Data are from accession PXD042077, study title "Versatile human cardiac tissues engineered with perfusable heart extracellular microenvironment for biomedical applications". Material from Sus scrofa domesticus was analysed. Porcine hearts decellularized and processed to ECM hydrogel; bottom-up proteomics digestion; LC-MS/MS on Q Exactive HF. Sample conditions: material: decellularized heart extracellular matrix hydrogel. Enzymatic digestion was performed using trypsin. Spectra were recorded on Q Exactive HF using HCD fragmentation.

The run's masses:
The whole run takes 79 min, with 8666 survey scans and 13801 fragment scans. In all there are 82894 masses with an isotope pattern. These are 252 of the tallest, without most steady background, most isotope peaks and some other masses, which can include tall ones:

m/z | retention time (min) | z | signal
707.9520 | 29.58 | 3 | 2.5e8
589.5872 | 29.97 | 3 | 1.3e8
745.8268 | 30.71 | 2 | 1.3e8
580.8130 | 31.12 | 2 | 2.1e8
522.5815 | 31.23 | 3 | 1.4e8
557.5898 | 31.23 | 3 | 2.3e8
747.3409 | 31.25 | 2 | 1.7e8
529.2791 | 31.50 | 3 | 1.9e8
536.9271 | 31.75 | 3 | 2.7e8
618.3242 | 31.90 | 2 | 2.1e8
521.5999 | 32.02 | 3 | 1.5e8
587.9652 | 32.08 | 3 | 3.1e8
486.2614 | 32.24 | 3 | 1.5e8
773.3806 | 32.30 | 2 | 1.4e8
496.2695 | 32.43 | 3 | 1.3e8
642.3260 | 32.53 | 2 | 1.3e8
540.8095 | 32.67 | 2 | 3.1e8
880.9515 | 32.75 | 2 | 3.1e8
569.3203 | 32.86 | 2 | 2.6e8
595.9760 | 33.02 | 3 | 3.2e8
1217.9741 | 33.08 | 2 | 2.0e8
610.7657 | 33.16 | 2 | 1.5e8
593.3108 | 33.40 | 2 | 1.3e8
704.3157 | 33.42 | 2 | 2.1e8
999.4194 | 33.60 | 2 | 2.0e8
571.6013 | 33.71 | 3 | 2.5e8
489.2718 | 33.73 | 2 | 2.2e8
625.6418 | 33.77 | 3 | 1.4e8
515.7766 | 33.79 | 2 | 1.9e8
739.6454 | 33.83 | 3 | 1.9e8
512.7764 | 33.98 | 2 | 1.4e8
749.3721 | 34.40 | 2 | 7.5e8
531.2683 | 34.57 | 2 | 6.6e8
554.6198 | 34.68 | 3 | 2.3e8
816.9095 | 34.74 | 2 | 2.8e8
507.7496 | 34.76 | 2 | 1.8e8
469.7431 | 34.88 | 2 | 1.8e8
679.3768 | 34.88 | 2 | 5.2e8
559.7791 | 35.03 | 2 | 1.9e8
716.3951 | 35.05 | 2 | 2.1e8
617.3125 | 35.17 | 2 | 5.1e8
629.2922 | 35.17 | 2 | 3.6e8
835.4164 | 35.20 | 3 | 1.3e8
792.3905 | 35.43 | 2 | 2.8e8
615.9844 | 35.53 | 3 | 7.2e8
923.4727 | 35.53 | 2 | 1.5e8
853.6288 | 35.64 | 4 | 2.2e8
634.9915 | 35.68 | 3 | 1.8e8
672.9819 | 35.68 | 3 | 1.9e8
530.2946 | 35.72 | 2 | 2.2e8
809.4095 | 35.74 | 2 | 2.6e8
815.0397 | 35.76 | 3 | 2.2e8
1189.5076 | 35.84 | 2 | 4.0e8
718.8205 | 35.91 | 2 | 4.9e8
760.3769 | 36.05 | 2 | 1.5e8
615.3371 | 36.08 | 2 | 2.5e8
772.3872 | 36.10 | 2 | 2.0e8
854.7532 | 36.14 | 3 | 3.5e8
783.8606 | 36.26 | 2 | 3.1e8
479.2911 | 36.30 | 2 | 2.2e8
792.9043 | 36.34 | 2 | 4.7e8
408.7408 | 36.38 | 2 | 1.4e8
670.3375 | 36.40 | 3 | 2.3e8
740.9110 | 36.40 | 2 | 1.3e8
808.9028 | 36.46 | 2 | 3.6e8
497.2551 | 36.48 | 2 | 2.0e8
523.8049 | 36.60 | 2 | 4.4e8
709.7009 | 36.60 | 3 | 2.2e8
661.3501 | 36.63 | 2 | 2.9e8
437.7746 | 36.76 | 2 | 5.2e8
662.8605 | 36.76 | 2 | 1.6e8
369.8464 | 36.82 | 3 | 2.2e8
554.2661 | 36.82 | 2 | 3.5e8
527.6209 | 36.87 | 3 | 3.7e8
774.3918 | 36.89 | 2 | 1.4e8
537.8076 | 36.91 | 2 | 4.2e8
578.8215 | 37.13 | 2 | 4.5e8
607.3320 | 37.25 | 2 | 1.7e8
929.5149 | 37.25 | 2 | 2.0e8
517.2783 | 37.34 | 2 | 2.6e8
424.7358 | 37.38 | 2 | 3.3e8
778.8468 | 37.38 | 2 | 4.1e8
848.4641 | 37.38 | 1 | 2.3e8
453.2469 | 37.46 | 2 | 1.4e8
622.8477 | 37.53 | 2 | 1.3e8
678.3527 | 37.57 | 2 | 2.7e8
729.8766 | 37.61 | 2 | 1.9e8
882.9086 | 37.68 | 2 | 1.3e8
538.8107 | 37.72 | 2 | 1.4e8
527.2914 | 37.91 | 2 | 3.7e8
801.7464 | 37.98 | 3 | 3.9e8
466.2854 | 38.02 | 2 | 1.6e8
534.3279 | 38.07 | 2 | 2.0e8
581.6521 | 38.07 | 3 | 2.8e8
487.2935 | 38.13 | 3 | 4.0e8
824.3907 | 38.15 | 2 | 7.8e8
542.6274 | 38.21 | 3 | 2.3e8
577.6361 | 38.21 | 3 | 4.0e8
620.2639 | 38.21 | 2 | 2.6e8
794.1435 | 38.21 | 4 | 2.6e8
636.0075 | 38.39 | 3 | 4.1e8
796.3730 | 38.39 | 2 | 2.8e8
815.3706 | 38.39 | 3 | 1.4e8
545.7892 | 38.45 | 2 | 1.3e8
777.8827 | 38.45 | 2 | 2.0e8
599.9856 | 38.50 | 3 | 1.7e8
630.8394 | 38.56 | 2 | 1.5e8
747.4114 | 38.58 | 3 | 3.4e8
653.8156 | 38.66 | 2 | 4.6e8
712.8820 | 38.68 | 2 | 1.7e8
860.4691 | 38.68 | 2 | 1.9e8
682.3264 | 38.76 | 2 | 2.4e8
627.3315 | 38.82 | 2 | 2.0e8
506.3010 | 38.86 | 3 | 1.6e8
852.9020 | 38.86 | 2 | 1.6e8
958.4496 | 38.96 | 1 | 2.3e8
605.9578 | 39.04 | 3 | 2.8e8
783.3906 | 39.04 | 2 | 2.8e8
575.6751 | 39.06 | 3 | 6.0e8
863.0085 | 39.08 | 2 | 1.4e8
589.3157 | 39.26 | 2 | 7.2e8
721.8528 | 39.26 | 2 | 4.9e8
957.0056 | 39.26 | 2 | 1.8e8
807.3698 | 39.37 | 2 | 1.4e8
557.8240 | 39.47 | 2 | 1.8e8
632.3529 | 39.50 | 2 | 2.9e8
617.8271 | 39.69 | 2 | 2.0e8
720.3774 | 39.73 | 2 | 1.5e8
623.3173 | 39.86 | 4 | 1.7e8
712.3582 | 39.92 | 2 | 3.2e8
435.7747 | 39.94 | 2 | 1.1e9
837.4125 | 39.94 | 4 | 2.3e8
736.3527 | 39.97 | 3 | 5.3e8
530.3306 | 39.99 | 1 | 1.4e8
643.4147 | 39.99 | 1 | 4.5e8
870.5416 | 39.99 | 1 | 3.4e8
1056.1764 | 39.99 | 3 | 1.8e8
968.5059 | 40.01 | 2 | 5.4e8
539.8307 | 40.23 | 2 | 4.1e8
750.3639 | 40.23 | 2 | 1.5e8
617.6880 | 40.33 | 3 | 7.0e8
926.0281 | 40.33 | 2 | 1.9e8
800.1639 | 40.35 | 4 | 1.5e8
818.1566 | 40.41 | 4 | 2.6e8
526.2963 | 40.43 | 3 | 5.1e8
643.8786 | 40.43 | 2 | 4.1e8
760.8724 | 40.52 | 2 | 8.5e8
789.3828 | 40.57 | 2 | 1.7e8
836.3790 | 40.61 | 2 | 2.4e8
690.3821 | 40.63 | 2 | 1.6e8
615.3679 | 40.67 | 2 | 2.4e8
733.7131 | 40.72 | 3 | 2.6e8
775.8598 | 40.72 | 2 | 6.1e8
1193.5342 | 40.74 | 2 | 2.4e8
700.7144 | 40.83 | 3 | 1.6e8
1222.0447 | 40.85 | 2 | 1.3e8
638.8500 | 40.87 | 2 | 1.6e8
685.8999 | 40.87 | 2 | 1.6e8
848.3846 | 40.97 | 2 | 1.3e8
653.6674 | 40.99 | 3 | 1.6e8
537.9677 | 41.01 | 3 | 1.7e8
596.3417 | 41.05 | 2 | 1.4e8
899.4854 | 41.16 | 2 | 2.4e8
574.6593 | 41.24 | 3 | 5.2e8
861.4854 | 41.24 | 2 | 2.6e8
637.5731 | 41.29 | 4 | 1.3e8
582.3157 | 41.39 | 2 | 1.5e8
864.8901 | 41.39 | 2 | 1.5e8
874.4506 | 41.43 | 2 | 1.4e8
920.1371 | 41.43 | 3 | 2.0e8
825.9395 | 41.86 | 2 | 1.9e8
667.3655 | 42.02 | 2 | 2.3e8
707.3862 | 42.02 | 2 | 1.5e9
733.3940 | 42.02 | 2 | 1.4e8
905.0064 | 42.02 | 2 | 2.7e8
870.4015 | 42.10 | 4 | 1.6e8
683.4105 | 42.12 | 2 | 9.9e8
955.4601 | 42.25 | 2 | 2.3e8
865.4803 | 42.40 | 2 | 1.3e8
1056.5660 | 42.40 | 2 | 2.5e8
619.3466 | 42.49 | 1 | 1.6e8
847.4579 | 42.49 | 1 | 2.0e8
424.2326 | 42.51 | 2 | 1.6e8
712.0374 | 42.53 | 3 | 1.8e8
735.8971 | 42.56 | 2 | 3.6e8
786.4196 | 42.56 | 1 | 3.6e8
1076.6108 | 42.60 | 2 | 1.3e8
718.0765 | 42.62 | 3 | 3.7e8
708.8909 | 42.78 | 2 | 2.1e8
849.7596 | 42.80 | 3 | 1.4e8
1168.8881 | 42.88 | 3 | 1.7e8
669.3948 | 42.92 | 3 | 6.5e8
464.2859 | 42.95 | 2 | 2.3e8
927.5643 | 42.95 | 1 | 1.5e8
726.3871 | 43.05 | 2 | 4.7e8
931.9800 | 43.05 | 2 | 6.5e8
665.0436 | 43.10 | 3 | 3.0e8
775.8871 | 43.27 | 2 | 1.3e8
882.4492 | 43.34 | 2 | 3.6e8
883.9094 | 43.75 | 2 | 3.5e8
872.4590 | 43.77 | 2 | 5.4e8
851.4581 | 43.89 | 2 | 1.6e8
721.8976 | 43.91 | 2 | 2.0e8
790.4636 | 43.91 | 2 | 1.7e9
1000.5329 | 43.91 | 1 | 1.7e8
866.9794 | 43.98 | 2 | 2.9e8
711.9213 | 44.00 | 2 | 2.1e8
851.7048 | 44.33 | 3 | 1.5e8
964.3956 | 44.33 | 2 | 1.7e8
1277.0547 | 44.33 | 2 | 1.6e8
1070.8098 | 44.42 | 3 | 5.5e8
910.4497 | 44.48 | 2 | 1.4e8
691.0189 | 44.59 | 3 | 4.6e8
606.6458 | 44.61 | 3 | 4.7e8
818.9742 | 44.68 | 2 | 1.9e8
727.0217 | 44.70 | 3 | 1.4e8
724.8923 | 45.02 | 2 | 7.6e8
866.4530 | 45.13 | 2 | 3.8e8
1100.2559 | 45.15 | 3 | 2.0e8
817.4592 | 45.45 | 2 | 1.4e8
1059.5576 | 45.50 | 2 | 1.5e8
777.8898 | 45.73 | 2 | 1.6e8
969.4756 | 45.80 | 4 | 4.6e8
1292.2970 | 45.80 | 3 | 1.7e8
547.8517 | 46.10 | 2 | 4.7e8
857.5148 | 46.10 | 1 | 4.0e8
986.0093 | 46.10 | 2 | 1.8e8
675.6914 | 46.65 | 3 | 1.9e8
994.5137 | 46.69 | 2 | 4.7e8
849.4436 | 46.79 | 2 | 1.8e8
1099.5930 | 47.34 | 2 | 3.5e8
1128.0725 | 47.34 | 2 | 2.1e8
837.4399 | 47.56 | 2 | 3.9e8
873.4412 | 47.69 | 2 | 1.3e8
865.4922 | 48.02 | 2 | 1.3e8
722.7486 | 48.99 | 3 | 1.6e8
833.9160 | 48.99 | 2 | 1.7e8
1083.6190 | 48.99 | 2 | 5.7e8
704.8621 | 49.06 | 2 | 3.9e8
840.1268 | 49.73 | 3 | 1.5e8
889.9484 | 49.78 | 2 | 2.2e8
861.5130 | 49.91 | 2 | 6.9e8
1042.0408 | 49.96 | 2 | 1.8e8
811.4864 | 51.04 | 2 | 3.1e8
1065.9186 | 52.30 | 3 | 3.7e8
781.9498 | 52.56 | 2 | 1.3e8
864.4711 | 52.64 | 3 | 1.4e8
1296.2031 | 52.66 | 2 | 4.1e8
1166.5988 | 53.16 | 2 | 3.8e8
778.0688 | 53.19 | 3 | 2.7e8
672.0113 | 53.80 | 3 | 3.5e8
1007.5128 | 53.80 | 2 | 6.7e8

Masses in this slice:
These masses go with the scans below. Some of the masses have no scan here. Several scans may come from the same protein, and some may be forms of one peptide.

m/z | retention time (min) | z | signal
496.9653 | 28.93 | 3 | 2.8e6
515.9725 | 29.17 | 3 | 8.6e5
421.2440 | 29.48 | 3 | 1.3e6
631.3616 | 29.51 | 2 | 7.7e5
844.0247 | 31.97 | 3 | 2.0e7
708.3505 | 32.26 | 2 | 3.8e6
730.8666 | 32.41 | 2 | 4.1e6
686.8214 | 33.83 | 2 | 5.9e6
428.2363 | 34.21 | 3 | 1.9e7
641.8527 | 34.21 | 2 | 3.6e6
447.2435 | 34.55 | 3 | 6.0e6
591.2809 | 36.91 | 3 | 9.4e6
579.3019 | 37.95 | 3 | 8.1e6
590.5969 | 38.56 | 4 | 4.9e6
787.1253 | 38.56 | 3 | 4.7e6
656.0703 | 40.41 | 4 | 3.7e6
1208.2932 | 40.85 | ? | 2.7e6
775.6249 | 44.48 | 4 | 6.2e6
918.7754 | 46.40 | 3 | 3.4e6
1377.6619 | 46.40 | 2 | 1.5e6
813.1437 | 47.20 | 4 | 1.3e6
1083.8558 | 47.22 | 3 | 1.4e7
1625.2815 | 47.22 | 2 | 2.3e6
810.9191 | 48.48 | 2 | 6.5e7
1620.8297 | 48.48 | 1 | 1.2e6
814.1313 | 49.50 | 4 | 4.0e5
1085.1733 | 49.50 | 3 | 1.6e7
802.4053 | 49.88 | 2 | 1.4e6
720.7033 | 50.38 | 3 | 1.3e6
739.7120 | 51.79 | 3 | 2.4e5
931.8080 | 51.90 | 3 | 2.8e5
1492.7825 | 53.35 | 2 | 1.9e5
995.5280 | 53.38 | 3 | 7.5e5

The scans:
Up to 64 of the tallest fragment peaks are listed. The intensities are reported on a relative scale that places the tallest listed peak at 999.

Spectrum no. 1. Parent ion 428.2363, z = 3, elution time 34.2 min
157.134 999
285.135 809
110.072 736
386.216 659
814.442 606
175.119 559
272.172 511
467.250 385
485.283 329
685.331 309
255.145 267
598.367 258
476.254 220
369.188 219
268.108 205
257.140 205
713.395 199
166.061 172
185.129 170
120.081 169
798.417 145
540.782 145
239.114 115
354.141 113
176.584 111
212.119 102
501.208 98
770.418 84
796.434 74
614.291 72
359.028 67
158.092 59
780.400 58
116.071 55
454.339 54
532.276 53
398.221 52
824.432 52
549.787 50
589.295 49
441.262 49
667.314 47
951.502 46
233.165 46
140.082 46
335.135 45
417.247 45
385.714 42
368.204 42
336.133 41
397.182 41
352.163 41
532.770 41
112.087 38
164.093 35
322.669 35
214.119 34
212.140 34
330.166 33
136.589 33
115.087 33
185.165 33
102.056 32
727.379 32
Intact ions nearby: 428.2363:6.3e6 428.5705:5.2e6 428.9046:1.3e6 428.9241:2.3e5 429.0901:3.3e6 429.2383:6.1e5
Assignments: 175.119 y1 +R, 272.172 y2 +P, 136.589 y2²⁺, 386.216 y3 +N, 485.283 y4 +V, 598.367 y5 +L, 713.395 y6 +D, 814.442 y7 +T, 951.502 y8 +H, 476.254 y8²⁺, 549.787 y9²⁺ +F, 185.129 b2 +AL, 685.331 b6, 798.417 b7 +L, 158.092 y1-NH3, 255.145 y2-NH3, 368.204 y3-H2O, 369.188 y3-NH3, 796.434 y7-H2O, 467.250 y8-H2O²⁺, 540.782 y9-H2O²⁺, 667.314 b6-H2O, 780.400 b7-H2O, 157.134 a2, 770.418 a7, 214.119 internal-VN, 239.114 internal-HT, 257.140 internal-FH-CO, 285.135 internal-FH, 330.166 internal-TDL, 336.133 internal-HTD-H2O, 354.141 internal-HTD, 398.221 internal-LFH, 501.208 internal-FHTD, 110.072 imm(H), 112.087 imm(R-NH3), 120.081 imm(F)
Call: ALFHTDLVNPR
Probability correct: 0.99
From: Nidogen-2 (NID2, A0A8D0Y467)

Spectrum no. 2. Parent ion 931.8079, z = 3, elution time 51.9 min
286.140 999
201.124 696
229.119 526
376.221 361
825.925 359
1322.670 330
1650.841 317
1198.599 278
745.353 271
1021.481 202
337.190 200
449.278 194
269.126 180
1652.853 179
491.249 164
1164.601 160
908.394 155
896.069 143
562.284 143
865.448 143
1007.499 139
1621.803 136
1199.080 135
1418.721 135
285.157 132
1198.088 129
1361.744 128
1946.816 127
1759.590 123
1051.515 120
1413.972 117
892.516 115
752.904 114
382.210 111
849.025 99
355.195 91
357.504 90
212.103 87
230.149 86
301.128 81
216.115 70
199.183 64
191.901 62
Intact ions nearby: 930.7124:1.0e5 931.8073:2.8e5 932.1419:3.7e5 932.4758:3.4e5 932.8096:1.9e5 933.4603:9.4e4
Assignments: 376.221 y4, 491.249 y5 +D, 562.284 y6 +A, 908.394 y8 +C[Carbamidomethyl]W, 1021.481 y9 +L, 1650.841 y14, 825.925 y14²⁺, 1007.499 y17²⁺ +TFD, 1198.088 y21²⁺, 229.119 b2 +DI, 286.140 b3 +G, 230.149 y2-H2O, 201.124 a2, 212.103 internal-PN, 269.126 internal-PNG, 285.157 internal-NGL, 382.210 internal-GLPN, 1198.599 y21²⁺+i
Call: DIGLPNGLTFDPFSK[Carbamidomethyl]LLC[Carbamidomethyl]WADAGTK
Probability correct: 0.35
From: Nidogen-2 (NID2, A0A8D0Y467), if the peptide is right

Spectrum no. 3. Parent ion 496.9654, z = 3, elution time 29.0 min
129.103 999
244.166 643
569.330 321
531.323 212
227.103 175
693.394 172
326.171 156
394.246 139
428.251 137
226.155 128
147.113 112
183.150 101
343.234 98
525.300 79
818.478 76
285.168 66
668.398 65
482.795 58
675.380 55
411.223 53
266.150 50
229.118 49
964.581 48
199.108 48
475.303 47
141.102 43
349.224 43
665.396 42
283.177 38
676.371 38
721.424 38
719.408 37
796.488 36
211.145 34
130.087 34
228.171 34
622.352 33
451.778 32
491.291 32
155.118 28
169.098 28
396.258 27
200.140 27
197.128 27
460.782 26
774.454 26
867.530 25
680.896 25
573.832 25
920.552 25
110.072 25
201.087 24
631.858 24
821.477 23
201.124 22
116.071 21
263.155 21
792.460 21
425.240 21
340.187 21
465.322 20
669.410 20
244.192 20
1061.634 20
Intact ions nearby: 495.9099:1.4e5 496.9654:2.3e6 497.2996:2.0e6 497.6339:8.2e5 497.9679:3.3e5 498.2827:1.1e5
Assignments: 147.113 y1 +K, 244.166 y2 +P, 343.234 y3 +V, 569.330 y5 +PE, 285.168 y5²⁺, 668.398 y6 +V, 796.488 y7 +K, 867.530 y8 +A, 964.581 y9 +P, 482.795 y9²⁺, 1061.634 y10 +P, 531.323 y10²⁺, 680.896 y13²⁺ +VEA, 228.171 b2 +KV, 428.251 b4 +EA, 525.300 b5 +P, 263.155 b5²⁺, 622.352 b6 +P, 693.394 b7 +A, 920.552 b9 +KV, 460.782 b9²⁺, 573.832 b11²⁺ +PE, 129.103 y1-H2O, 130.087 y1-NH3, 226.155 y2-H2O, 211.145 b2-NH3, 340.187 b3-NH3, 411.223 b4-NH3, 675.380 b7-H2O, 676.371 b7-NH3, 451.778 b9-H2O²⁺, 665.396 a7, 491.291 prec-NH3³⁺, 141.102 internal-AP-CO, 169.098 internal-AP, 197.128 internal-VP, 199.108 internal-PE-CO, 200.140 internal-AK, 201.087 internal-EA, 201.124 internal-VE-CO, 227.103 internal-PE, 229.118 internal-VE, 266.150 internal-APP, 326.171 internal-VPE, 394.246 internal-PPAK, 396.258 internal-PAKV, 425.240 internal-VPEV
Call: KVEAPPAKVPEVPK
Probability correct: 0.99
From: Titin (A0A480SN35)

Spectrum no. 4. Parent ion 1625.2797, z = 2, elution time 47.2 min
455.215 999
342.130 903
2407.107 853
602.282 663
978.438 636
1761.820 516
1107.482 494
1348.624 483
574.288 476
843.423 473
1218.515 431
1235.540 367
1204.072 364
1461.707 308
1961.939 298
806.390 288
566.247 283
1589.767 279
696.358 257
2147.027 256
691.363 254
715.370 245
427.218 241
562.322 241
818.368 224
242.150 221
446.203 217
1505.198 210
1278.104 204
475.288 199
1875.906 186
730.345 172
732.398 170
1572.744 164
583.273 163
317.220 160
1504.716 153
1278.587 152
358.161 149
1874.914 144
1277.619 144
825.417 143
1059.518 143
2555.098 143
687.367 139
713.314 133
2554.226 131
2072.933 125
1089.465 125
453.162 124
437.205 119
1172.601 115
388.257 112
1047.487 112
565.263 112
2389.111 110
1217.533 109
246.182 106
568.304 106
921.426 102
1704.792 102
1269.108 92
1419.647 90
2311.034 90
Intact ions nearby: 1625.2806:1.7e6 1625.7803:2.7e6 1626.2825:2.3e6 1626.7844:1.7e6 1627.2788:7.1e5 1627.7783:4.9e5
Assignments: 246.182 y2 +VK, 317.220 y3 +A, 388.257 y4 +A, 475.288 y5 +S, 562.322 y6 +S, 691.363 y7 +E, 806.390 y8 +D, 921.426 y9 +D, 978.438 y10 +G, 1107.482 y11 +E, 1235.540 y12 +Q, 1348.624 y13 +L, 1461.707 y14 +L, 1589.767 y15 +Q, 1704.792 y16 +D, 1761.820 y17 +G, 1874.914 y18 +L, 1961.939 y19 +S, 2147.027 y21 +GQ, 2407.107 y23 +PY, 1204.072 y23²⁺, 2554.226 y24 +F, 1277.619 y24²⁺, 1504.716 y28²⁺, 242.150 b2 +LQ, 583.273 b5 +PDE, 696.358 b6 +L, 843.423 b7 +F, 1089.465 y11-H2O, 1217.533 y12-H2O, 1218.515 y12-NH3, 1572.744 y15-NH3, 2389.111 y23-H2O, 437.205 b4-NH3, 565.263 b5-H2O, 566.247 b5-NH3, 825.417 b7-H2O, 342.130 internal-PDE, 358.161 internal-DEL, 446.203 internal-PYGQ, 455.215 internal-PDEL, 602.282 internal-PDELF, 1875.906 y18+i
Call: LQPDELFPYGQSLGDQLLQEGDDESSAAVK
Probability correct: 0.99
From: Nidogen-2 (NID2, A0A8D0Y467)

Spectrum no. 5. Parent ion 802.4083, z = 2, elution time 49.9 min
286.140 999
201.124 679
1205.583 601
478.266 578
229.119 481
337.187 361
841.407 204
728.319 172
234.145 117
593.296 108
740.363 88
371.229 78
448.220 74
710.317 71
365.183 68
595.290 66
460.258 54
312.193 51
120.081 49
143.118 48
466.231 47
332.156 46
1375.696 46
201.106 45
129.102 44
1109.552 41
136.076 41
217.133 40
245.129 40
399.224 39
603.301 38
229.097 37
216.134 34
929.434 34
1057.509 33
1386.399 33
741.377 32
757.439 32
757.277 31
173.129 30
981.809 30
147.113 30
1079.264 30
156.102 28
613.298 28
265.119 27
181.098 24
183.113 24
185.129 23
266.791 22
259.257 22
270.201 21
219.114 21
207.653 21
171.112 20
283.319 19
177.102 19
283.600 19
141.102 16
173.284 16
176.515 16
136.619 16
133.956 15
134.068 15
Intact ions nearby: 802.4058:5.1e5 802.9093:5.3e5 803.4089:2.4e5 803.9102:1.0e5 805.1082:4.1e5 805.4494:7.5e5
Assignments: 147.113 y1 +K, 234.145 y2 +S, 478.266 y4 +PF, 740.363 y6 +FD, 841.407 y7 +T, 1205.583 y11, 603.301 y11²⁺, 1375.696 y13 +GL, 229.119 b2 +DI, 286.140 b3 +G, 399.224 b4 +L, 593.296 b6 +PN[Ammonia-loss], 129.102 y1-H2O, 216.134 y2-H2O, 460.258 y4-H2O, 201.124 a2, 371.229 a4, 143.118 internal-IG-CO, 171.112 internal-IG, 217.133 internal-PF-CO, 245.129 internal-PF, 365.183 internal-GLPN[Ammonia-loss], 466.231 internal-PN[Ammonia-loss]GLT, 613.298 internal-PN[Ammonia-loss]GLTF, 120.081 imm(F)
Call: DIGLPN[Ammonia-loss]GLTFDPFSK
Probability correct: 0.70
From: Nidogen-2 (NID2, A0A8D0Y467), if the peptide is right

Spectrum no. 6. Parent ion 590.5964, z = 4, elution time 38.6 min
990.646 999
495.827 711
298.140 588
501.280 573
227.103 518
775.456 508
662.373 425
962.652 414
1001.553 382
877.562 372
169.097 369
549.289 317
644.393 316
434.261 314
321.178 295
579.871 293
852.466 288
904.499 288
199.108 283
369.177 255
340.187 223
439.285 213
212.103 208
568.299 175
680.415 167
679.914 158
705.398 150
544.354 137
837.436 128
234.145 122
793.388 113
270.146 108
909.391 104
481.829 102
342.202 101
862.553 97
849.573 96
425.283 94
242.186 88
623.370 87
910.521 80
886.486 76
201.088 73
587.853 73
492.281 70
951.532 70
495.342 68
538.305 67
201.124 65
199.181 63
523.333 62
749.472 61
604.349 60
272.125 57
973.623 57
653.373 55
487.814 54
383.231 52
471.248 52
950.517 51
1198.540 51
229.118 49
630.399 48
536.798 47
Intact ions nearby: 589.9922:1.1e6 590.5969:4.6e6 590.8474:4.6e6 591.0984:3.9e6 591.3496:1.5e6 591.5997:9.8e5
Assignments: 234.145 y2 +SK, 321.178 y3 +S, 434.261 y4 +I, 549.289 y5 +D, 662.373 y6 +I, 775.456 y7 +I, 904.499 y8 +E, 1001.553 y9 +P, 501.280 y9²⁺, 536.798 y10²⁺ +A, 495.342 b4, 877.562 b8, 439.285 b8²⁺, 990.646 b9 +I, 495.827 b9²⁺, 544.354 b10²⁺ +P, 579.871 b11²⁺ +A, 644.393 b12²⁺ +E, 679.914 b13²⁺ +A, 886.486 y8-H2O, 973.623 b9-NH3, 849.573 a8, 962.652 a9, 169.097 internal-PA, 199.108 internal-PT, 201.088 internal-AE, 201.124 internal-IS, 227.103 internal-PE, 229.118 internal-ID, 270.146 internal-PTA, 272.125 internal-AEA, 298.140 internal-PAE, 340.187 internal-PEI, 342.202 internal-IID, 369.177 internal-PAEA, 383.231 internal-PTAL, 471.248 internal-EIID, 568.299 internal-PEIID, 680.415 b13²⁺+i
Call: KPLRPTALIPAEAPEIIDISSK
Probability correct: 0.99
From: Titin (A0A480SN35)
Probable second peptide in the scan: GTAVFTC[Carbamidomethyl]ILAK [z=2] - 604.349 y5, 705.398 y6, 852.466 y7, 951.532 y8

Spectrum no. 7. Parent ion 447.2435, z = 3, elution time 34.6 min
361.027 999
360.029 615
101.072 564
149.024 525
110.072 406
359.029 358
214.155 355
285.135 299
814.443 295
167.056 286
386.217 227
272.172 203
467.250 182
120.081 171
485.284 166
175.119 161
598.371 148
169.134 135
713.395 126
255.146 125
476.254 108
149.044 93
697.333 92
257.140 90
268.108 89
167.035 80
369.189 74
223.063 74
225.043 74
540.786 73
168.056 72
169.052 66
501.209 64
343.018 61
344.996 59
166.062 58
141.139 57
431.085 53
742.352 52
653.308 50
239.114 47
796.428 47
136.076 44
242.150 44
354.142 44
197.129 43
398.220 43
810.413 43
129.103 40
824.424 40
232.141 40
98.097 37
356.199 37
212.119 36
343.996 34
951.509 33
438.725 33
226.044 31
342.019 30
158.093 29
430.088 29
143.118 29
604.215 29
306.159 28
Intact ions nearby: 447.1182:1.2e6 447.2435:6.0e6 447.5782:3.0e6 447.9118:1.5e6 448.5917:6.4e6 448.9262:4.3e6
Against scan 1, this peptide measures about 57.02 Da heavier. Recurring here: that scan's y2, y3, y4, y5, y6, y7, y8 and y8²⁺. Moved by the same mass: that scan's b2 to 242.150, b6 to 742.352.
Assignments: 175.119 y1 +R, 272.172 y2 +P, 386.217 y3 +N, 485.284 y4 +V, 598.371 y5 +L, 713.395 y6 +D, 814.443 y7 +T, 951.509 y8 +H, 476.254 y8²⁺, 242.150 b2 +[Carbamidomethyl]-AL, 742.352 b6, 158.093 y1-NH3, 255.146 y2-NH3, 369.189 y3-NH3, 796.428 y7-H2O, 467.250 y8-H2O²⁺, 540.786 y9-H2O²⁺, 101.072 a1, 214.155 a2, 239.114 internal-HT, 257.140 internal-FH-CO, 285.135 internal-FH, 354.142 internal-HTD, 398.220 internal-LFH, 501.209 internal-FHTD, 110.072 imm(H), 120.081 imm(F)
Call: [Carbamidomethyl]-ALFHTDLVNPR
Probability correct: 0.65
From: Nidogen-2 (NID2, A0A8D0Y467), if the peptide is right

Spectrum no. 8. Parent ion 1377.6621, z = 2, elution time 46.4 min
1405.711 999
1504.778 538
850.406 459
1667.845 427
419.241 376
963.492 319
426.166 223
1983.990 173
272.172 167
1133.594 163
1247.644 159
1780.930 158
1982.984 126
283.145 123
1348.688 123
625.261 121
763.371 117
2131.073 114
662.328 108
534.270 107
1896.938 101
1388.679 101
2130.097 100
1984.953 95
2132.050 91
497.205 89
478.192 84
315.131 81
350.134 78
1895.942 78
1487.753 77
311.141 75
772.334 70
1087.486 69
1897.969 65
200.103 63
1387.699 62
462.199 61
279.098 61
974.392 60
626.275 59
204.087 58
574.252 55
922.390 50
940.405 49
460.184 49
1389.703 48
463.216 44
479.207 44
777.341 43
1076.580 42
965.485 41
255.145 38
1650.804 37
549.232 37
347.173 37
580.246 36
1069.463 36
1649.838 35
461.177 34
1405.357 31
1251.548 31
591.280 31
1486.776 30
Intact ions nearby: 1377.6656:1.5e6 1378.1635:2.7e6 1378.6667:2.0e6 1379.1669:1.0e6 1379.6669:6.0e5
Assignments: 272.172 y2 +PR, 419.241 y3 +F, 534.270 y4 +D, 662.328 y5 +Q, 763.371 y6 +T, 850.406 y7 +S, 963.492 y8 +I, 1076.580 y9 +I, 1133.594 y10 +G, 1247.644 y11 +N, 1348.688 y12 +T, 1405.711 y13 +G, 1504.778 y14 +V, 1667.845 y15 +Y, 1780.930 y16 +L, 1895.942 y17 +D, 1982.984 y18 +S, 311.141 b2 +FY, 426.166 b3 +D, 497.205 b4 +A, 625.261 b5 +Q, 772.334 b6 +F, 974.392 b8 +SD, 1087.486 b9 +L, 255.145 y2-NH3, 1387.699 y13-H2O, 1388.679 y13-NH3, 1486.776 y14-H2O, 1487.753 y14-NH3, 1649.838 y15-H2O, 1650.804 y15-NH3, 1069.463 b9-H2O, 283.145 a2, 200.103 internal-AQ, 279.098 internal-YD, 315.131 internal-DAQ, 347.173 internal-AQF, 350.134 internal-YDA, 462.199 internal-DAQF, 463.216 internal-FSDL, 478.192 internal-YDAQ, 1896.938 y17+i, 1983.990 y18+i
Call: FYDAQFSDLYVGTNGIISTQDFPR
Probability correct: 0.99
From: Nidogen-2 (NID2, A0A8D0Y467)

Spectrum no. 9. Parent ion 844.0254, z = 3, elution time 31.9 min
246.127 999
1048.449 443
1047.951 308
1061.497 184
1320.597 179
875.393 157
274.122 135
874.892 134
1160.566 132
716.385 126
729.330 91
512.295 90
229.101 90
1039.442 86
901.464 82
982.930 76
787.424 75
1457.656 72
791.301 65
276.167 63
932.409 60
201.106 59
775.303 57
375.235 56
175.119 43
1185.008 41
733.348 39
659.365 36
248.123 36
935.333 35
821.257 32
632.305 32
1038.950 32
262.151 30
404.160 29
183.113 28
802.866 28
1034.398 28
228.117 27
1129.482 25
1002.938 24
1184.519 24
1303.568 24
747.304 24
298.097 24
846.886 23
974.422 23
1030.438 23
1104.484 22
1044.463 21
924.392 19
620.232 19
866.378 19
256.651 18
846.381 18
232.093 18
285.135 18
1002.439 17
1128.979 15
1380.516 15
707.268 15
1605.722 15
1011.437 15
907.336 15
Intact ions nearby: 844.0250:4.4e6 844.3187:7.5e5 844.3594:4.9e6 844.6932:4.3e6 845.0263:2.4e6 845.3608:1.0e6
Assignments: no assignments
Call: none found

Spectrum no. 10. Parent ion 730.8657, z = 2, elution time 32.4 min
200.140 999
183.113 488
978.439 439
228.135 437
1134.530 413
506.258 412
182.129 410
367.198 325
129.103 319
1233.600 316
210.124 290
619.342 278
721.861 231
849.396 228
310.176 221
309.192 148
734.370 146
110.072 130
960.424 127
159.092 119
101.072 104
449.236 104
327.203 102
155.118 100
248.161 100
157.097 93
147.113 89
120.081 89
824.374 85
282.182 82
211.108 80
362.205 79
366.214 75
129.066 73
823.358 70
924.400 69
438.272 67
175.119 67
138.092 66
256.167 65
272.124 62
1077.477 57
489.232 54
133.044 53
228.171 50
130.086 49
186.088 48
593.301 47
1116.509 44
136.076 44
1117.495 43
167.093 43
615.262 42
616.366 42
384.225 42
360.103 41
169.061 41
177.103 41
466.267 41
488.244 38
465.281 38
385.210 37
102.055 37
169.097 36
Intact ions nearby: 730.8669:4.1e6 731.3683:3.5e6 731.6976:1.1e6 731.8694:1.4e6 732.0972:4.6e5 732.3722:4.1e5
Assignments: 147.113 y1 +K, 248.161 y2 +T, 362.205 y3 +N, 449.236 y4 +S, 506.258 y5 +G, 619.342 y6 +I, 734.370 y7 +D, 849.396 y8 +D, 978.439 y9 +E, 1134.530 y11 +GV, 1233.600 y12 +V, 228.135 b2 +QV, 327.203 b3 +V, 384.225 b4 +G, 129.103 y1-H2O, 130.086 y1-NH3, 488.244 y5-H2O, 489.232 y5-NH3, 960.424 y9-H2O, 1116.509 y11-H2O, 1117.495 y11-NH3, 210.124 b2-H2O, 211.108 b2-NH3, 309.192 b3-H2O, 310.176 b3-NH3, 366.214 b4-H2O, 367.198 b4-NH3, 465.281 b5-H2O, 466.267 b5-NH3, 824.374 b8-H2O, 101.072 a1, 200.140 a2, 721.861 prec-H2O²⁺, 157.097 internal-VG, 256.167 internal-VVG, 360.103 internal-EDD, 385.210 internal-VGVE, 102.055 imm(E)
Call: QVVGVEDDIGSNTK
Probability correct: 0.99
From: Nidogen-2 (NID2, A0A8D0Y467)

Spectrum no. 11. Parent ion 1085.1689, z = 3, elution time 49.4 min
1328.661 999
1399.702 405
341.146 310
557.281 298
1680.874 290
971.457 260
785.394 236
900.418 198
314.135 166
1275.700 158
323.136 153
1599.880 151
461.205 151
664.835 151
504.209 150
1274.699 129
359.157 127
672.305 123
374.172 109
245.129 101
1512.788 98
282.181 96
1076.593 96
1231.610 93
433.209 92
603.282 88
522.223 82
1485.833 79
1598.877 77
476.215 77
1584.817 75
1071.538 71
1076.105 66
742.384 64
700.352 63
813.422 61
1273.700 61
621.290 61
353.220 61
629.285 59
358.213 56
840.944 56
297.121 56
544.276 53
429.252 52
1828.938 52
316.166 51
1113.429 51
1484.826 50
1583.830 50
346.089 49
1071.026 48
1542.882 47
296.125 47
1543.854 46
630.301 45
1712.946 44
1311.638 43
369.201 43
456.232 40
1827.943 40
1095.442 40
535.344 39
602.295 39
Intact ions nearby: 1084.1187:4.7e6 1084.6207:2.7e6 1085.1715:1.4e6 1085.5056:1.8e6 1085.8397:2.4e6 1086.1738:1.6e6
Assignments: 369.201 y3 +HGR, 456.232 y4 +S, 557.281 y5 +T, 672.305 y6 +D, 785.394 y7 +I, 900.418 y8 +D, 971.457 y9 +A, 1231.610 y11 +FL, 1328.661 y12 +P, 664.835 y12²⁺, 1399.702 y13 +A, 700.352 y13²⁺, 1512.788 y14 +I, 1583.830 y15 +A, 1680.874 y16 +P, 840.944 y16²⁺, 1827.943 y17 +F, 359.157 b3 +ETQ, 522.223 b4 +Y, 621.290 b5 +V, 1311.638 y12-NH3, 341.146 b3-H2O, 504.209 b4-H2O, 603.282 b5-H2O, 245.129 internal-FP, 282.181 internal-PAI, 296.125 internal-PTD-H2O, 314.135 internal-PTD, 316.166 internal-FPA, 346.089 internal-DDD, 353.220 internal-PAIA, 358.213 internal-PFL, 429.252 internal-FPAI, 461.205 internal-DFPT, 544.276 internal-PFLAD, 1828.938 y17+i
Call: ETQYVDDDFPTDFPAIAPFLADIDTSHGR
Probability correct: 0.99
From: Nidogen-2 (NID2, A0A8D0Y467)

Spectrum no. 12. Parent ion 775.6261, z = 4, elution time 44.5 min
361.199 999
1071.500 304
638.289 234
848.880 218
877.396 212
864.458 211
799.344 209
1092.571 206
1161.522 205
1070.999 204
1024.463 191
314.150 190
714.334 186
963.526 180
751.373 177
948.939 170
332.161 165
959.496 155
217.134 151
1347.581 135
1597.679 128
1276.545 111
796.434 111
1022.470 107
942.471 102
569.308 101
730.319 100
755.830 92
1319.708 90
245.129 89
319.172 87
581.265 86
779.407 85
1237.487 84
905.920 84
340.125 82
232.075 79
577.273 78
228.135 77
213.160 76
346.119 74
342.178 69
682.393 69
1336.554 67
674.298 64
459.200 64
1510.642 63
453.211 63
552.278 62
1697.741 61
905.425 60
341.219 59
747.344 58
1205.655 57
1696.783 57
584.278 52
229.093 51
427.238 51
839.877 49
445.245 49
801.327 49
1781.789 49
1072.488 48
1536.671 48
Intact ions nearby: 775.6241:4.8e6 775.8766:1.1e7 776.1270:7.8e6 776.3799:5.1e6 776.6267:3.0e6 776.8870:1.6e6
Assignments: 361.199 y2 +WR, 577.273 y4 +TD, 714.334 y5 +H, 877.396 y6 +Y, 1024.463 y7 +F, 1161.522 y8 +H, 581.265 y8²⁺, 1276.545 y9 +D, 1347.581 y10 +A, 674.298 y10²⁺, 1510.642 y11 +Y, 755.830 y11²⁺, 1597.679 y12 +S, 799.344 y12²⁺, 848.880 y13²⁺ +V, 905.425 y14²⁺ +I, 948.939 y15²⁺ +S, 1022.470 y16²⁺ +F, 1070.999 y17²⁺ +P, 213.160 b2 +VI, 341.219 b3 +Q, 569.308 b5 +NN, 682.393 b6 +L, 796.434 b7 +N, 959.496 b8 +Y, 459.200 y3-NH3, 839.877 y13-H2O²⁺, 552.278 b5-NH3, 779.407 b7-NH3, 942.471 b8-NH3, 217.134 internal-PF-CO, 228.135 internal-NL, 229.093 internal-NN, 245.129 internal-PF, 314.150 internal-PFS-H2O, 332.161 internal-PFS, 342.178 internal-NNL, 445.245 internal-PFSI, 905.920 y14²⁺+i, 1071.500 y17²⁺+i
Call: VIQNNLNYPFSIVSYADHFYHTDWR
Probability correct: 0.99
From: Nidogen-2 (NID2, A0A8D0Y467)
Probable second peptide in the scan: AC[Carbamidomethyl]NLEVILGFDGSR [z=2] - 232.075 b2, 319.172 y3, 346.119 b3, 638.289 y6, 751.373 y7, 864.458 y8, 963.526 y9, 1092.571 y10, 1205.655 y11

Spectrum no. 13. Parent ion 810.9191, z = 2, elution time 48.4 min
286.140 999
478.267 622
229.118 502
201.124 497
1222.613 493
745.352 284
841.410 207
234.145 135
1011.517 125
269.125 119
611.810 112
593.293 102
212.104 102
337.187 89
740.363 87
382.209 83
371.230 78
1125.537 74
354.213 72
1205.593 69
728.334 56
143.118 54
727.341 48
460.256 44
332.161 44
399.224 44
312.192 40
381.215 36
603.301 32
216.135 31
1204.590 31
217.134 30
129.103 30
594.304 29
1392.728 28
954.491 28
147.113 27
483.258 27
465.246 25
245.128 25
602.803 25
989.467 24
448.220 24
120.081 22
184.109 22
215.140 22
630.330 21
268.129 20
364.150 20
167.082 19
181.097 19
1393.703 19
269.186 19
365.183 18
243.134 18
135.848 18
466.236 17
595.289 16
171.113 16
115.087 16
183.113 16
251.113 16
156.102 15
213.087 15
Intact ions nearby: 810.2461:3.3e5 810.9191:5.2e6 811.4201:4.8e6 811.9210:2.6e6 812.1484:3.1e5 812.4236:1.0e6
Assignments: 147.113 y1 +K, 234.145 y2 +S, 381.215 y3 +F, 478.267 y4 +P, 593.293 y5 +D, 740.363 y6 +F, 841.410 y7 +T, 954.491 y8 +L, 1011.517 y9 +G, 1222.613 y11 +PN, 611.810 y11²⁺, 1392.728 y13 +GL, 229.118 b2 +DI, 286.140 b3 +G, 399.224 b4 +L, 129.103 y1-H2O, 216.135 y2-H2O, 460.256 y4-H2O, 1205.593 y11-NH3, 602.803 y11-H2O²⁺, 603.301 y11-NH3²⁺, 268.129 b3-H2O, 201.124 a2, 371.230 a4, 143.118 internal-IG-CO, 171.113 internal-IG, 184.109 internal-PN-CO, 212.104 internal-PN, 213.087 internal-DP, 215.140 internal-LT, 217.134 internal-PF-CO, 245.128 internal-PF, 269.125 internal-PNG, 332.161 internal-PFS, 364.150 internal-TFD, 382.209 internal-GLPN, 483.258 internal-PNGLT, 630.330 internal-PNGLTF, 120.081 imm(F)
Call: DIGLPNGLTFDPFSK
Probability correct: 0.99
From: Nidogen-2 (NID2, A0A8D0Y467)

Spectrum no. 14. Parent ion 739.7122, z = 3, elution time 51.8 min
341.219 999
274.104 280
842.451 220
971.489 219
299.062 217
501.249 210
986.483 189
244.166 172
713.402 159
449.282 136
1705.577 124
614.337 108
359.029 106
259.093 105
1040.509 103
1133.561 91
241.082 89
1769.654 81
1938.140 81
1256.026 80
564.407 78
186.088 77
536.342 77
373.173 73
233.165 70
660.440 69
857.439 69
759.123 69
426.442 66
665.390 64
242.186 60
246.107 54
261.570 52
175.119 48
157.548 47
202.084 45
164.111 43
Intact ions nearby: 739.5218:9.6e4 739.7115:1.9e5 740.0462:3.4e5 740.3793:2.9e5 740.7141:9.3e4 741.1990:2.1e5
Assignments: 244.166 y2 +PK, 341.219 y3 +P, 501.249 y4 +C[Carbamidomethyl], 614.337 y5 +L, 713.402 y6 +V, 842.451 y7 +E, 971.489 y8 +E, 274.104 b2 +[Carbamidomethyl]-TD, 373.173 b3 +V, 857.439 b7, 986.483 b8 +E, 1133.561 b9 +F, 246.107 a2, 241.082 internal-EE-H2O, 242.186 internal-KI, 259.093 internal-EE
Call: [Carbamidomethyl]-TDVNKIEEFLEEVLC[Carbamidomethyl]PPK
Probability correct: 0.70
From: Chloride intracellular channel protein (CLIC4, A0A0B8RZN4), if the peptide is right

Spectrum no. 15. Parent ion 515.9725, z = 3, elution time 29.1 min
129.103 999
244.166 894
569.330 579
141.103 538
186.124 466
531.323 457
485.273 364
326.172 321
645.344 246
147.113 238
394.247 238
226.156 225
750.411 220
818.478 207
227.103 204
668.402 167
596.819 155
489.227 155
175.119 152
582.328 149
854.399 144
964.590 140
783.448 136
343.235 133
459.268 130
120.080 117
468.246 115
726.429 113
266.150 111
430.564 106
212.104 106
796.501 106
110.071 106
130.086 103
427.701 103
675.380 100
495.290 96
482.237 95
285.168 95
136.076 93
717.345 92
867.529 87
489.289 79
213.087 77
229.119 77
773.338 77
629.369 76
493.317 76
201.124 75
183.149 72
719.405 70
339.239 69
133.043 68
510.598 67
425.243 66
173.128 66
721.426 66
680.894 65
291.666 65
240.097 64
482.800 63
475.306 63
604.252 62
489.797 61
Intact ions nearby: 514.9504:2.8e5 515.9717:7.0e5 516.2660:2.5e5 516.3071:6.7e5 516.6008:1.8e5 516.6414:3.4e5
Compared with scan 3, the neutral mass is about 57.02 Da heavier. Shared peaks include that scan's y5²⁺, y6, y7, y8, y9, y9²⁺, y10²⁺ and y13²⁺. Moved by the same mass, divided by the ion's charge: scan 3's b4 to 485.273, b5 to 582.328, b5²⁺ to 291.666, b7 to 750.411, b9²⁺ to 489.289.
Assignments: 147.113 y1 +K, 244.166 y2 +P, 343.235 y3 +V, 569.330 y5 +PE, 285.168 y5²⁺, 668.402 y6 +V, 796.501 y7 +K, 867.529 y8 +A, 964.590 y9 +P, 482.800 y9²⁺, 531.323 y10²⁺ +P, 680.894 y13²⁺ +VEA, 186.124 b1 +[Carbamidomethyl]-K, 485.273 b4 +VEA, 582.328 b5 +P, 291.666 b5²⁺, 750.411 b7 +PA, 489.289 b9²⁺ +KV, 129.103 y1-H2O, 130.086 y1-NH3, 226.156 y2-H2O, 468.246 b4-NH3, 201.124 internal-VE-CO, 227.103 internal-PE, 229.119 internal-VE, 266.150 internal-APP, 326.172 internal-VPE, 394.247 internal-PPAK, 425.243 internal-VPEV, 493.317 internal-PPAKV
Call: [Carbamidomethyl]-KVEAPPAKVPEVPK
Probability correct: 0.75
Next best: K[Carbamidomethyl]VEAPPAKVPEVPK [0.10]
The site of the modification is ambiguous.
From: Titin (A0A480SN35)

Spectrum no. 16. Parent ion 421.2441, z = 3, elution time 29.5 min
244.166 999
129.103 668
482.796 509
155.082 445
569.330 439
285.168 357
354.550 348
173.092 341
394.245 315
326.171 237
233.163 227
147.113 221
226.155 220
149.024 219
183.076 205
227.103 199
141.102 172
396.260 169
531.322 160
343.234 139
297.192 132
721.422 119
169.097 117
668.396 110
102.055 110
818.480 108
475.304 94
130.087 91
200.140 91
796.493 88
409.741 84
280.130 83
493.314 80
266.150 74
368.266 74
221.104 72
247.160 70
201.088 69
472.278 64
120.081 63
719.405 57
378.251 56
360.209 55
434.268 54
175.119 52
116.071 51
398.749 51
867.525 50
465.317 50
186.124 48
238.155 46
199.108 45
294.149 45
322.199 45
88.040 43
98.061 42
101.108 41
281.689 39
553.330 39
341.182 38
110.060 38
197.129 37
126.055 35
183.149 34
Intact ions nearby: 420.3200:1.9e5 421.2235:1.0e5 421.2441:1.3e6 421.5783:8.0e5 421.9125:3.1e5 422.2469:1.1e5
Relative to scan 3, the neutral mass is about 227.16 Da lighter. Shared peaks include scan 3's y3, y5, y5²⁺, y6, y7, y8, y9²⁺ and y10²⁺. Shifted by that mass: scan 3's b4 to 201.088 (b2 here).
Assignments: 147.113 y1 +K, 244.166 y2 +P, 343.234 y3 +V, 472.278 y4 +E, 569.330 y5 +P, 285.168 y5²⁺, 668.396 y6 +V, 796.493 y7 +K, 398.749 y7²⁺, 867.525 y8 +A, 434.268 y8²⁺, 482.796 y9²⁺ +P, 322.199 y9³⁺, 531.322 y10²⁺ +P, 354.550 y10³⁺, 201.088 b2 +EA, 129.103 y1-H2O, 130.087 y1-NH3, 226.155 y2-H2O, 183.076 b2-H2O, 280.130 b3-H2O, 102.055 a1, 173.092 a2, 141.102 internal-AP-CO, 169.097 internal-AP, 197.129 internal-VP, 199.108 internal-PE-CO, 200.140 internal-AK, 227.103 internal-PE, 266.150 internal-APP, 297.192 internal-PAK, 326.171 internal-VPE, 394.245 internal-PPAK, 396.260 internal-PAKV, 493.314 internal-PPAKV, 101.108 imm(K)
Call: EAPPAKVPEVPK
Probability correct: 0.99
From: Titin (A0A480SN35)

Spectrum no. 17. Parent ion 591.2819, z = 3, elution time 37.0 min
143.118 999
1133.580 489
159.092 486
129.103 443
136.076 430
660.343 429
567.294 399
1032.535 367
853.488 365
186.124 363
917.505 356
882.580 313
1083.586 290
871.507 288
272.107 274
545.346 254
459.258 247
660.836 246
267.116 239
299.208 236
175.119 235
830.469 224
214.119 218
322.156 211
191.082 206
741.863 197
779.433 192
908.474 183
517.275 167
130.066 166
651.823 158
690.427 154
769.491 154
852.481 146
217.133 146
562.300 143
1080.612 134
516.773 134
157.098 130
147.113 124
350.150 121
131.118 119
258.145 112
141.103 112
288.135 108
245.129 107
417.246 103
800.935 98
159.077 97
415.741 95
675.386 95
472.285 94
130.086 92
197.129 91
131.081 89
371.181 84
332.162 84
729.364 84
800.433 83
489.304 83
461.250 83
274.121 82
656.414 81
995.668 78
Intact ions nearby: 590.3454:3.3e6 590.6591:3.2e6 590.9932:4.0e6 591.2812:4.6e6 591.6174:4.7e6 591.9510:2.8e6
Assignments: 175.119 y1 +R, 417.246 y3 +IE, 545.346 y4 +K, 830.469 y7 +GLD, 415.741 y7²⁺, 917.505 y8 +S, 459.258 y8²⁺, 1032.535 y9 +D, 516.773 y9²⁺, 1133.580 y10 +T, 567.294 y10²⁺, 660.343 y11²⁺ +W, 741.863 y12²⁺ +Y, 159.077 b2 +GT, 651.823 y11-NH3²⁺, 272.107 b3-H2O, 131.081 a2, 258.145 internal-SGL, 136.076 imm(Y), 159.092 imm(W), 517.275 y9²⁺+i
Call: GTMYWTDSGLDKIER
Probability correct: 0.99
From: Nidogen-2 (NID2, A0A8D0Y467)

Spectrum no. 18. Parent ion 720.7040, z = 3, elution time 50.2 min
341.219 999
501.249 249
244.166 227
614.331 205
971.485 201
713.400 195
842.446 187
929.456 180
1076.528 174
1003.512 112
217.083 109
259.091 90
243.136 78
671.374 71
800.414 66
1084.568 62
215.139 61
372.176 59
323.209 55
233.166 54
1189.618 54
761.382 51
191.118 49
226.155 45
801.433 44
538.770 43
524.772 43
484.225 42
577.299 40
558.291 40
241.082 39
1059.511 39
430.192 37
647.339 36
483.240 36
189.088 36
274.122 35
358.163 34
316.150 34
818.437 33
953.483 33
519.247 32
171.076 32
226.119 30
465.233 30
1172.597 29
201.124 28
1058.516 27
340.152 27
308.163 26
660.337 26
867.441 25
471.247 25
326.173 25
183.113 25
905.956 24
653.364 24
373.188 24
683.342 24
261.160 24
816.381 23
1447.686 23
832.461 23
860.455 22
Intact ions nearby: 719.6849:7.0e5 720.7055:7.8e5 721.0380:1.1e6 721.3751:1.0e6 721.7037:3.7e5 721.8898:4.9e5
Assignments: 244.166 y2 +PK, 341.219 y3 +P, 501.249 y4 +C[Carbamidomethyl], 614.331 y5 +L, 713.400 y6 +V, 842.446 y7 +E, 971.485 y8 +E, 1084.568 y9 +L, 217.083 b2 +TD, 316.150 b3 +V, 430.192 b4 +N, 558.291 b5 +K, 671.374 b6 +I, 800.414 b7 +E, 929.456 b8 +E, 465.233 b8²⁺, 1076.528 b9 +F, 538.770 b9²⁺, 1189.618 b10 +L, 1447.686 b12 +EE, 226.155 y2-H2O, 323.209 y3-H2O, 483.240 y4-H2O, 484.225 y4-NH3, 953.483 y8-H2O, 653.364 b6-H2O, 1058.516 b9-H2O, 1059.511 b9-NH3, 1172.597 b10-NH3, 189.088 a2, 215.139 internal-IE-CO, 233.166 internal-FL-CO, 241.082 internal-EE-H2O, 243.136 internal-IE, 259.091 internal-EE, 261.160 internal-FL, 274.122 internal-LC[Carbamidomethyl], 340.152 internal-EEV-H2O, 358.163 internal-EEV, 372.176 internal-IEE, 373.188 internal-VLC[Carbamidomethyl], 471.247 internal-LEEV, 519.247 internal-IEEF
Call: TDVNKIEEFLEEVLC[Carbamidomethyl]PPK
Probability correct: 0.99
From: Chloride intracellular channel protein (CLIC4, A0A0B8RZN4)

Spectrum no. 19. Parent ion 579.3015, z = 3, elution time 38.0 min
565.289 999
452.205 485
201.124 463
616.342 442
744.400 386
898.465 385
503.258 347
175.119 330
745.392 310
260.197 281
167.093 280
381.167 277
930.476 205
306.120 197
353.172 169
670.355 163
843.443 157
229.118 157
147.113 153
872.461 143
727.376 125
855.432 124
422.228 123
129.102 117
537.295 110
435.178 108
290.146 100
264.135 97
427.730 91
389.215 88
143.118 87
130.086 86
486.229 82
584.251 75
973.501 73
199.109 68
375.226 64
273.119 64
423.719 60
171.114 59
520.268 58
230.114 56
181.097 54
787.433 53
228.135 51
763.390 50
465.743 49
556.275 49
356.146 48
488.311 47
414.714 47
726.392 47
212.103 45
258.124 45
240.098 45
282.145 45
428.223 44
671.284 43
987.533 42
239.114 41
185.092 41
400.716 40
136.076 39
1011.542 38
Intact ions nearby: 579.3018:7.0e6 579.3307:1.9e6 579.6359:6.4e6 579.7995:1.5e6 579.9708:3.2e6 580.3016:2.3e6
Assignments: 175.119 y1 +R, 290.146 y2 +D, 389.215 y3 +V, 503.258 y4 +N, 616.342 y5 +L, 744.400 y6 +Q, 872.461 y7 +Q, 973.501 y8 +T, 381.167 b2 +[Carbamidomethyl]-HW, 452.205 b3 +A, 565.289 b4 +I, 763.390 b6 +PT, 273.119 y2-NH3, 486.229 y4-NH3, 726.392 y6-H2O, 727.376 y6-NH3, 855.432 y7-NH3, 427.730 y7-H2O²⁺, 428.223 y7-NH3²⁺, 423.719 b7-H2O²⁺, 167.093 a1, 353.172 a2, 537.295 a4, 171.114 internal-PT-CO, 181.097 internal-PT-H2O, 199.109 internal-PT, 212.103 internal-TQ-H2O, 228.135 internal-LN, 230.114 internal-TQ, 258.124 internal-WA, 556.275 internal-PTTQQ
Call: [Carbamidomethyl]-HWAIPTTQQLNVDR
Probability correct: 0.55
Next best: H[Carbamidomethyl]WAIPTTQQLNVDR [0.20]
The site of the modification is ambiguous.
From: Nidogen-2 (NID2, A0A8D0Y467), if the peptide is right

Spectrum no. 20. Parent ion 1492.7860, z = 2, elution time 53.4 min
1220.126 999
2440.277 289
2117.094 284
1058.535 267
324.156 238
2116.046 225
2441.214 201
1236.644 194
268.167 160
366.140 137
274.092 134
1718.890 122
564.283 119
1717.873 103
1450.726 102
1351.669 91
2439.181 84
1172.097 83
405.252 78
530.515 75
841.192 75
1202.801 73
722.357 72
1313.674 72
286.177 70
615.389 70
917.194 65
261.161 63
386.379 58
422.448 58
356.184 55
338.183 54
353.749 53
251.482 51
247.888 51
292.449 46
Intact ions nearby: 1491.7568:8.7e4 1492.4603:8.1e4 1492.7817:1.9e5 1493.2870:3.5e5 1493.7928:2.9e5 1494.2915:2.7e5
Assignments: 338.183 y2 +YR, 564.283 y4 +PE, 1236.644 y12, 1351.669 y13 +D, 1450.726 y14 +V, 1717.873 y17 +PGI, 2116.046 y21, 1058.535 y21²⁺, 1220.126 y24²⁺ +PPE, 286.177 b3 +ATL, 268.167 b3-H2O, 261.161 internal-LF, 324.156 internal-PPE, 1718.890 y17+i
Call: ATLFLPPEPGPFPGIVDLFGAGGGLPEYR
Probability correct: 0.90
From: ACOT2 thioesterase (A0A8D0WMV5)

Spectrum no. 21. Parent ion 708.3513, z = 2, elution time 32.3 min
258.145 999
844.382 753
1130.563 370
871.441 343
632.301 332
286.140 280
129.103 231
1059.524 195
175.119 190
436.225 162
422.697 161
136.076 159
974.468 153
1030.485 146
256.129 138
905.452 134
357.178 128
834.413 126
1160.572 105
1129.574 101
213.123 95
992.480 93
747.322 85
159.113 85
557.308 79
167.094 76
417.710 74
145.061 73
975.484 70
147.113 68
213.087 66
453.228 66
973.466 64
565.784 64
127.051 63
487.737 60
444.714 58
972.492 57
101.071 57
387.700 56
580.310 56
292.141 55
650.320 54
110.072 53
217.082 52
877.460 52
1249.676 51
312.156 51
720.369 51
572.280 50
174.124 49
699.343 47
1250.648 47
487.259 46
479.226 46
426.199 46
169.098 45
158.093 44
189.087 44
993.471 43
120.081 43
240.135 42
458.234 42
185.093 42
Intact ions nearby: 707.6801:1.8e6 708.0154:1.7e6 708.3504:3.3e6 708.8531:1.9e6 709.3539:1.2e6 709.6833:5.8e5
Assignments: 175.119 y1 +R, 487.259 y5, 650.320 y6 +Y, 973.466 y8 +EH[Carbamidomethyl], 217.082 b2 +ES, 158.093 y1-NH3, 312.156 b3-H2O, 189.087 a2, 699.343 prec-H2O²⁺, 110.072 imm(H), 136.076 imm(Y)
Call: ESLLEH[Carbamidomethyl]YGGTPR
Probability correct: 0.35
From: Nidogen-2 (NID2, A0A8D0Y467), if the peptide is right

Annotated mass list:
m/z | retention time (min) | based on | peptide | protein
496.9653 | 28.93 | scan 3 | KVEAPPAKVPEVPK | Titin (A0A480SN35)
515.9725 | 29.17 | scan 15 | [Carbamidomethyl]-KVEAPPAKVPEVPK (site uncertain) | Titin (A0A480SN35)
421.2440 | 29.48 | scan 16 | EAPPAKVPEVPK | Titin (A0A480SN35)
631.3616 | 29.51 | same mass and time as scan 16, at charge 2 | EAPPAKVPEVPK | Titin (A0A480SN35)
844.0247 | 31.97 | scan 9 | unlabelled | -
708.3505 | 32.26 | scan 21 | ESLLEH[Carbamidomethyl]YGGTPR (only a guess) | NID2, if the peptide is right
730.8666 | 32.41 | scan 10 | QVVGVEDDIGSNTK | NID2
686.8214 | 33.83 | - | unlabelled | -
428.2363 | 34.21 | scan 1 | ALFHTDLVNPR | NID2
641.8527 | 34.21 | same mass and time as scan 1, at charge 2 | ALFHTDLVNPR | NID2
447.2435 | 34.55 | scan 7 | [Carbamidomethyl]-ALFHTDLVNPR (uncertain) | NID2, if the peptide is right
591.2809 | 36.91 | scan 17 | GTMYWTDSGLDKIER | NID2
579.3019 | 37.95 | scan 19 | [Carbamidomethyl]-HWAIPTTQQLNVDR (uncertain) | NID2, if the peptide is right
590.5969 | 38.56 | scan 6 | KPLRPTALIPAEAPEIIDISSK | Titin (A0A480SN35)
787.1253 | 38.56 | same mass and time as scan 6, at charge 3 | KPLRPTALIPAEAPEIIDISSK | Titin (A0A480SN35)
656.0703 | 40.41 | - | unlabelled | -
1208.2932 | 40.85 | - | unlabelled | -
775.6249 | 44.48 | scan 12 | VIQNNLNYPFSIVSYADHFYHTDWR | NID2
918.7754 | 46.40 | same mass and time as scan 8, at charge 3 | FYDAQFSDLYVGTNGIISTQDFPR | NID2
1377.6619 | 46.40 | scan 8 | FYDAQFSDLYVGTNGIISTQDFPR | NID2
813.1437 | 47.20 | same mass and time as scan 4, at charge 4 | LQPDELFPYGQSLGDQLLQEGDDESSAAVK | NID2
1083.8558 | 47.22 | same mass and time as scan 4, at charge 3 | LQPDELFPYGQSLGDQLLQEGDDESSAAVK | NID2
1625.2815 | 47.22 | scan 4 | LQPDELFPYGQSLGDQLLQEGDDESSAAVK | NID2
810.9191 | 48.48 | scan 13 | DIGLPNGLTFDPFSK | NID2
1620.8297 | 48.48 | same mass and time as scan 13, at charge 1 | DIGLPNGLTFDPFSK | NID2
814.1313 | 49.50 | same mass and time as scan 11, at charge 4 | ETQYVDDDFPTDFPAIAPFLADIDTSHGR | NID2
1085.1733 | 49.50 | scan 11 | ETQYVDDDFPTDFPAIAPFLADIDTSHGR | NID2
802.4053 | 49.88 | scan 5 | DIGLPN[Ammonia-loss]GLTFDPFSK (uncertain) | NID2, if the peptide is right
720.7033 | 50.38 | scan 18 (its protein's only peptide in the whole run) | TDVNKIEEFLEEVLC[Carbamidomethyl]PPK | CLIC4 (rests on one peptide)
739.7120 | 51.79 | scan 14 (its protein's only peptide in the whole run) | [Carbamidomethyl]-TDVNKIEEFLEEVLC[Carbamidomethyl]PPK (uncertain) | CLIC4, if the peptide is right (rests on one peptide)
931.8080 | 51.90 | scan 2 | DIGLPNGLTFDPFSK[Carbamidomethyl]LLC[Carbamidomethyl]WADAGTK (only a guess) | NID2, if the peptide is right
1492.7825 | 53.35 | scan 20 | ATLFLPPEPGPFPGIVDLFGAGGGLPEYR | ACOT2 thioesterase (A0A8D0WMV5)
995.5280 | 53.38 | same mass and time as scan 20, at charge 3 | ATLFLPPEPGPFPGIVDLFGAGGGLPEYR | ACOT2 thioesterase (A0A8D0WMV5)

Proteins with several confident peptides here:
- Scans 1, 4, 8, 10, 11, 12, 13 and 17: 8 peptides of Nidogen-2 (NID2, A0A8D0Y467). These scans cover residues 29-58, 65-117, 480-493, 1214-1228, 1238-1248, 1288-1302 and 1326-1350 of its 1391 residues. Scans 2, 5, 7, 19 and 21 may belong here too.
- Scans 3, 6, 15 and 16: 3 peptides of Titin (A0A480SN35). These scans cover residues 4480-4501 and 5199-5212 of its 28113 residues.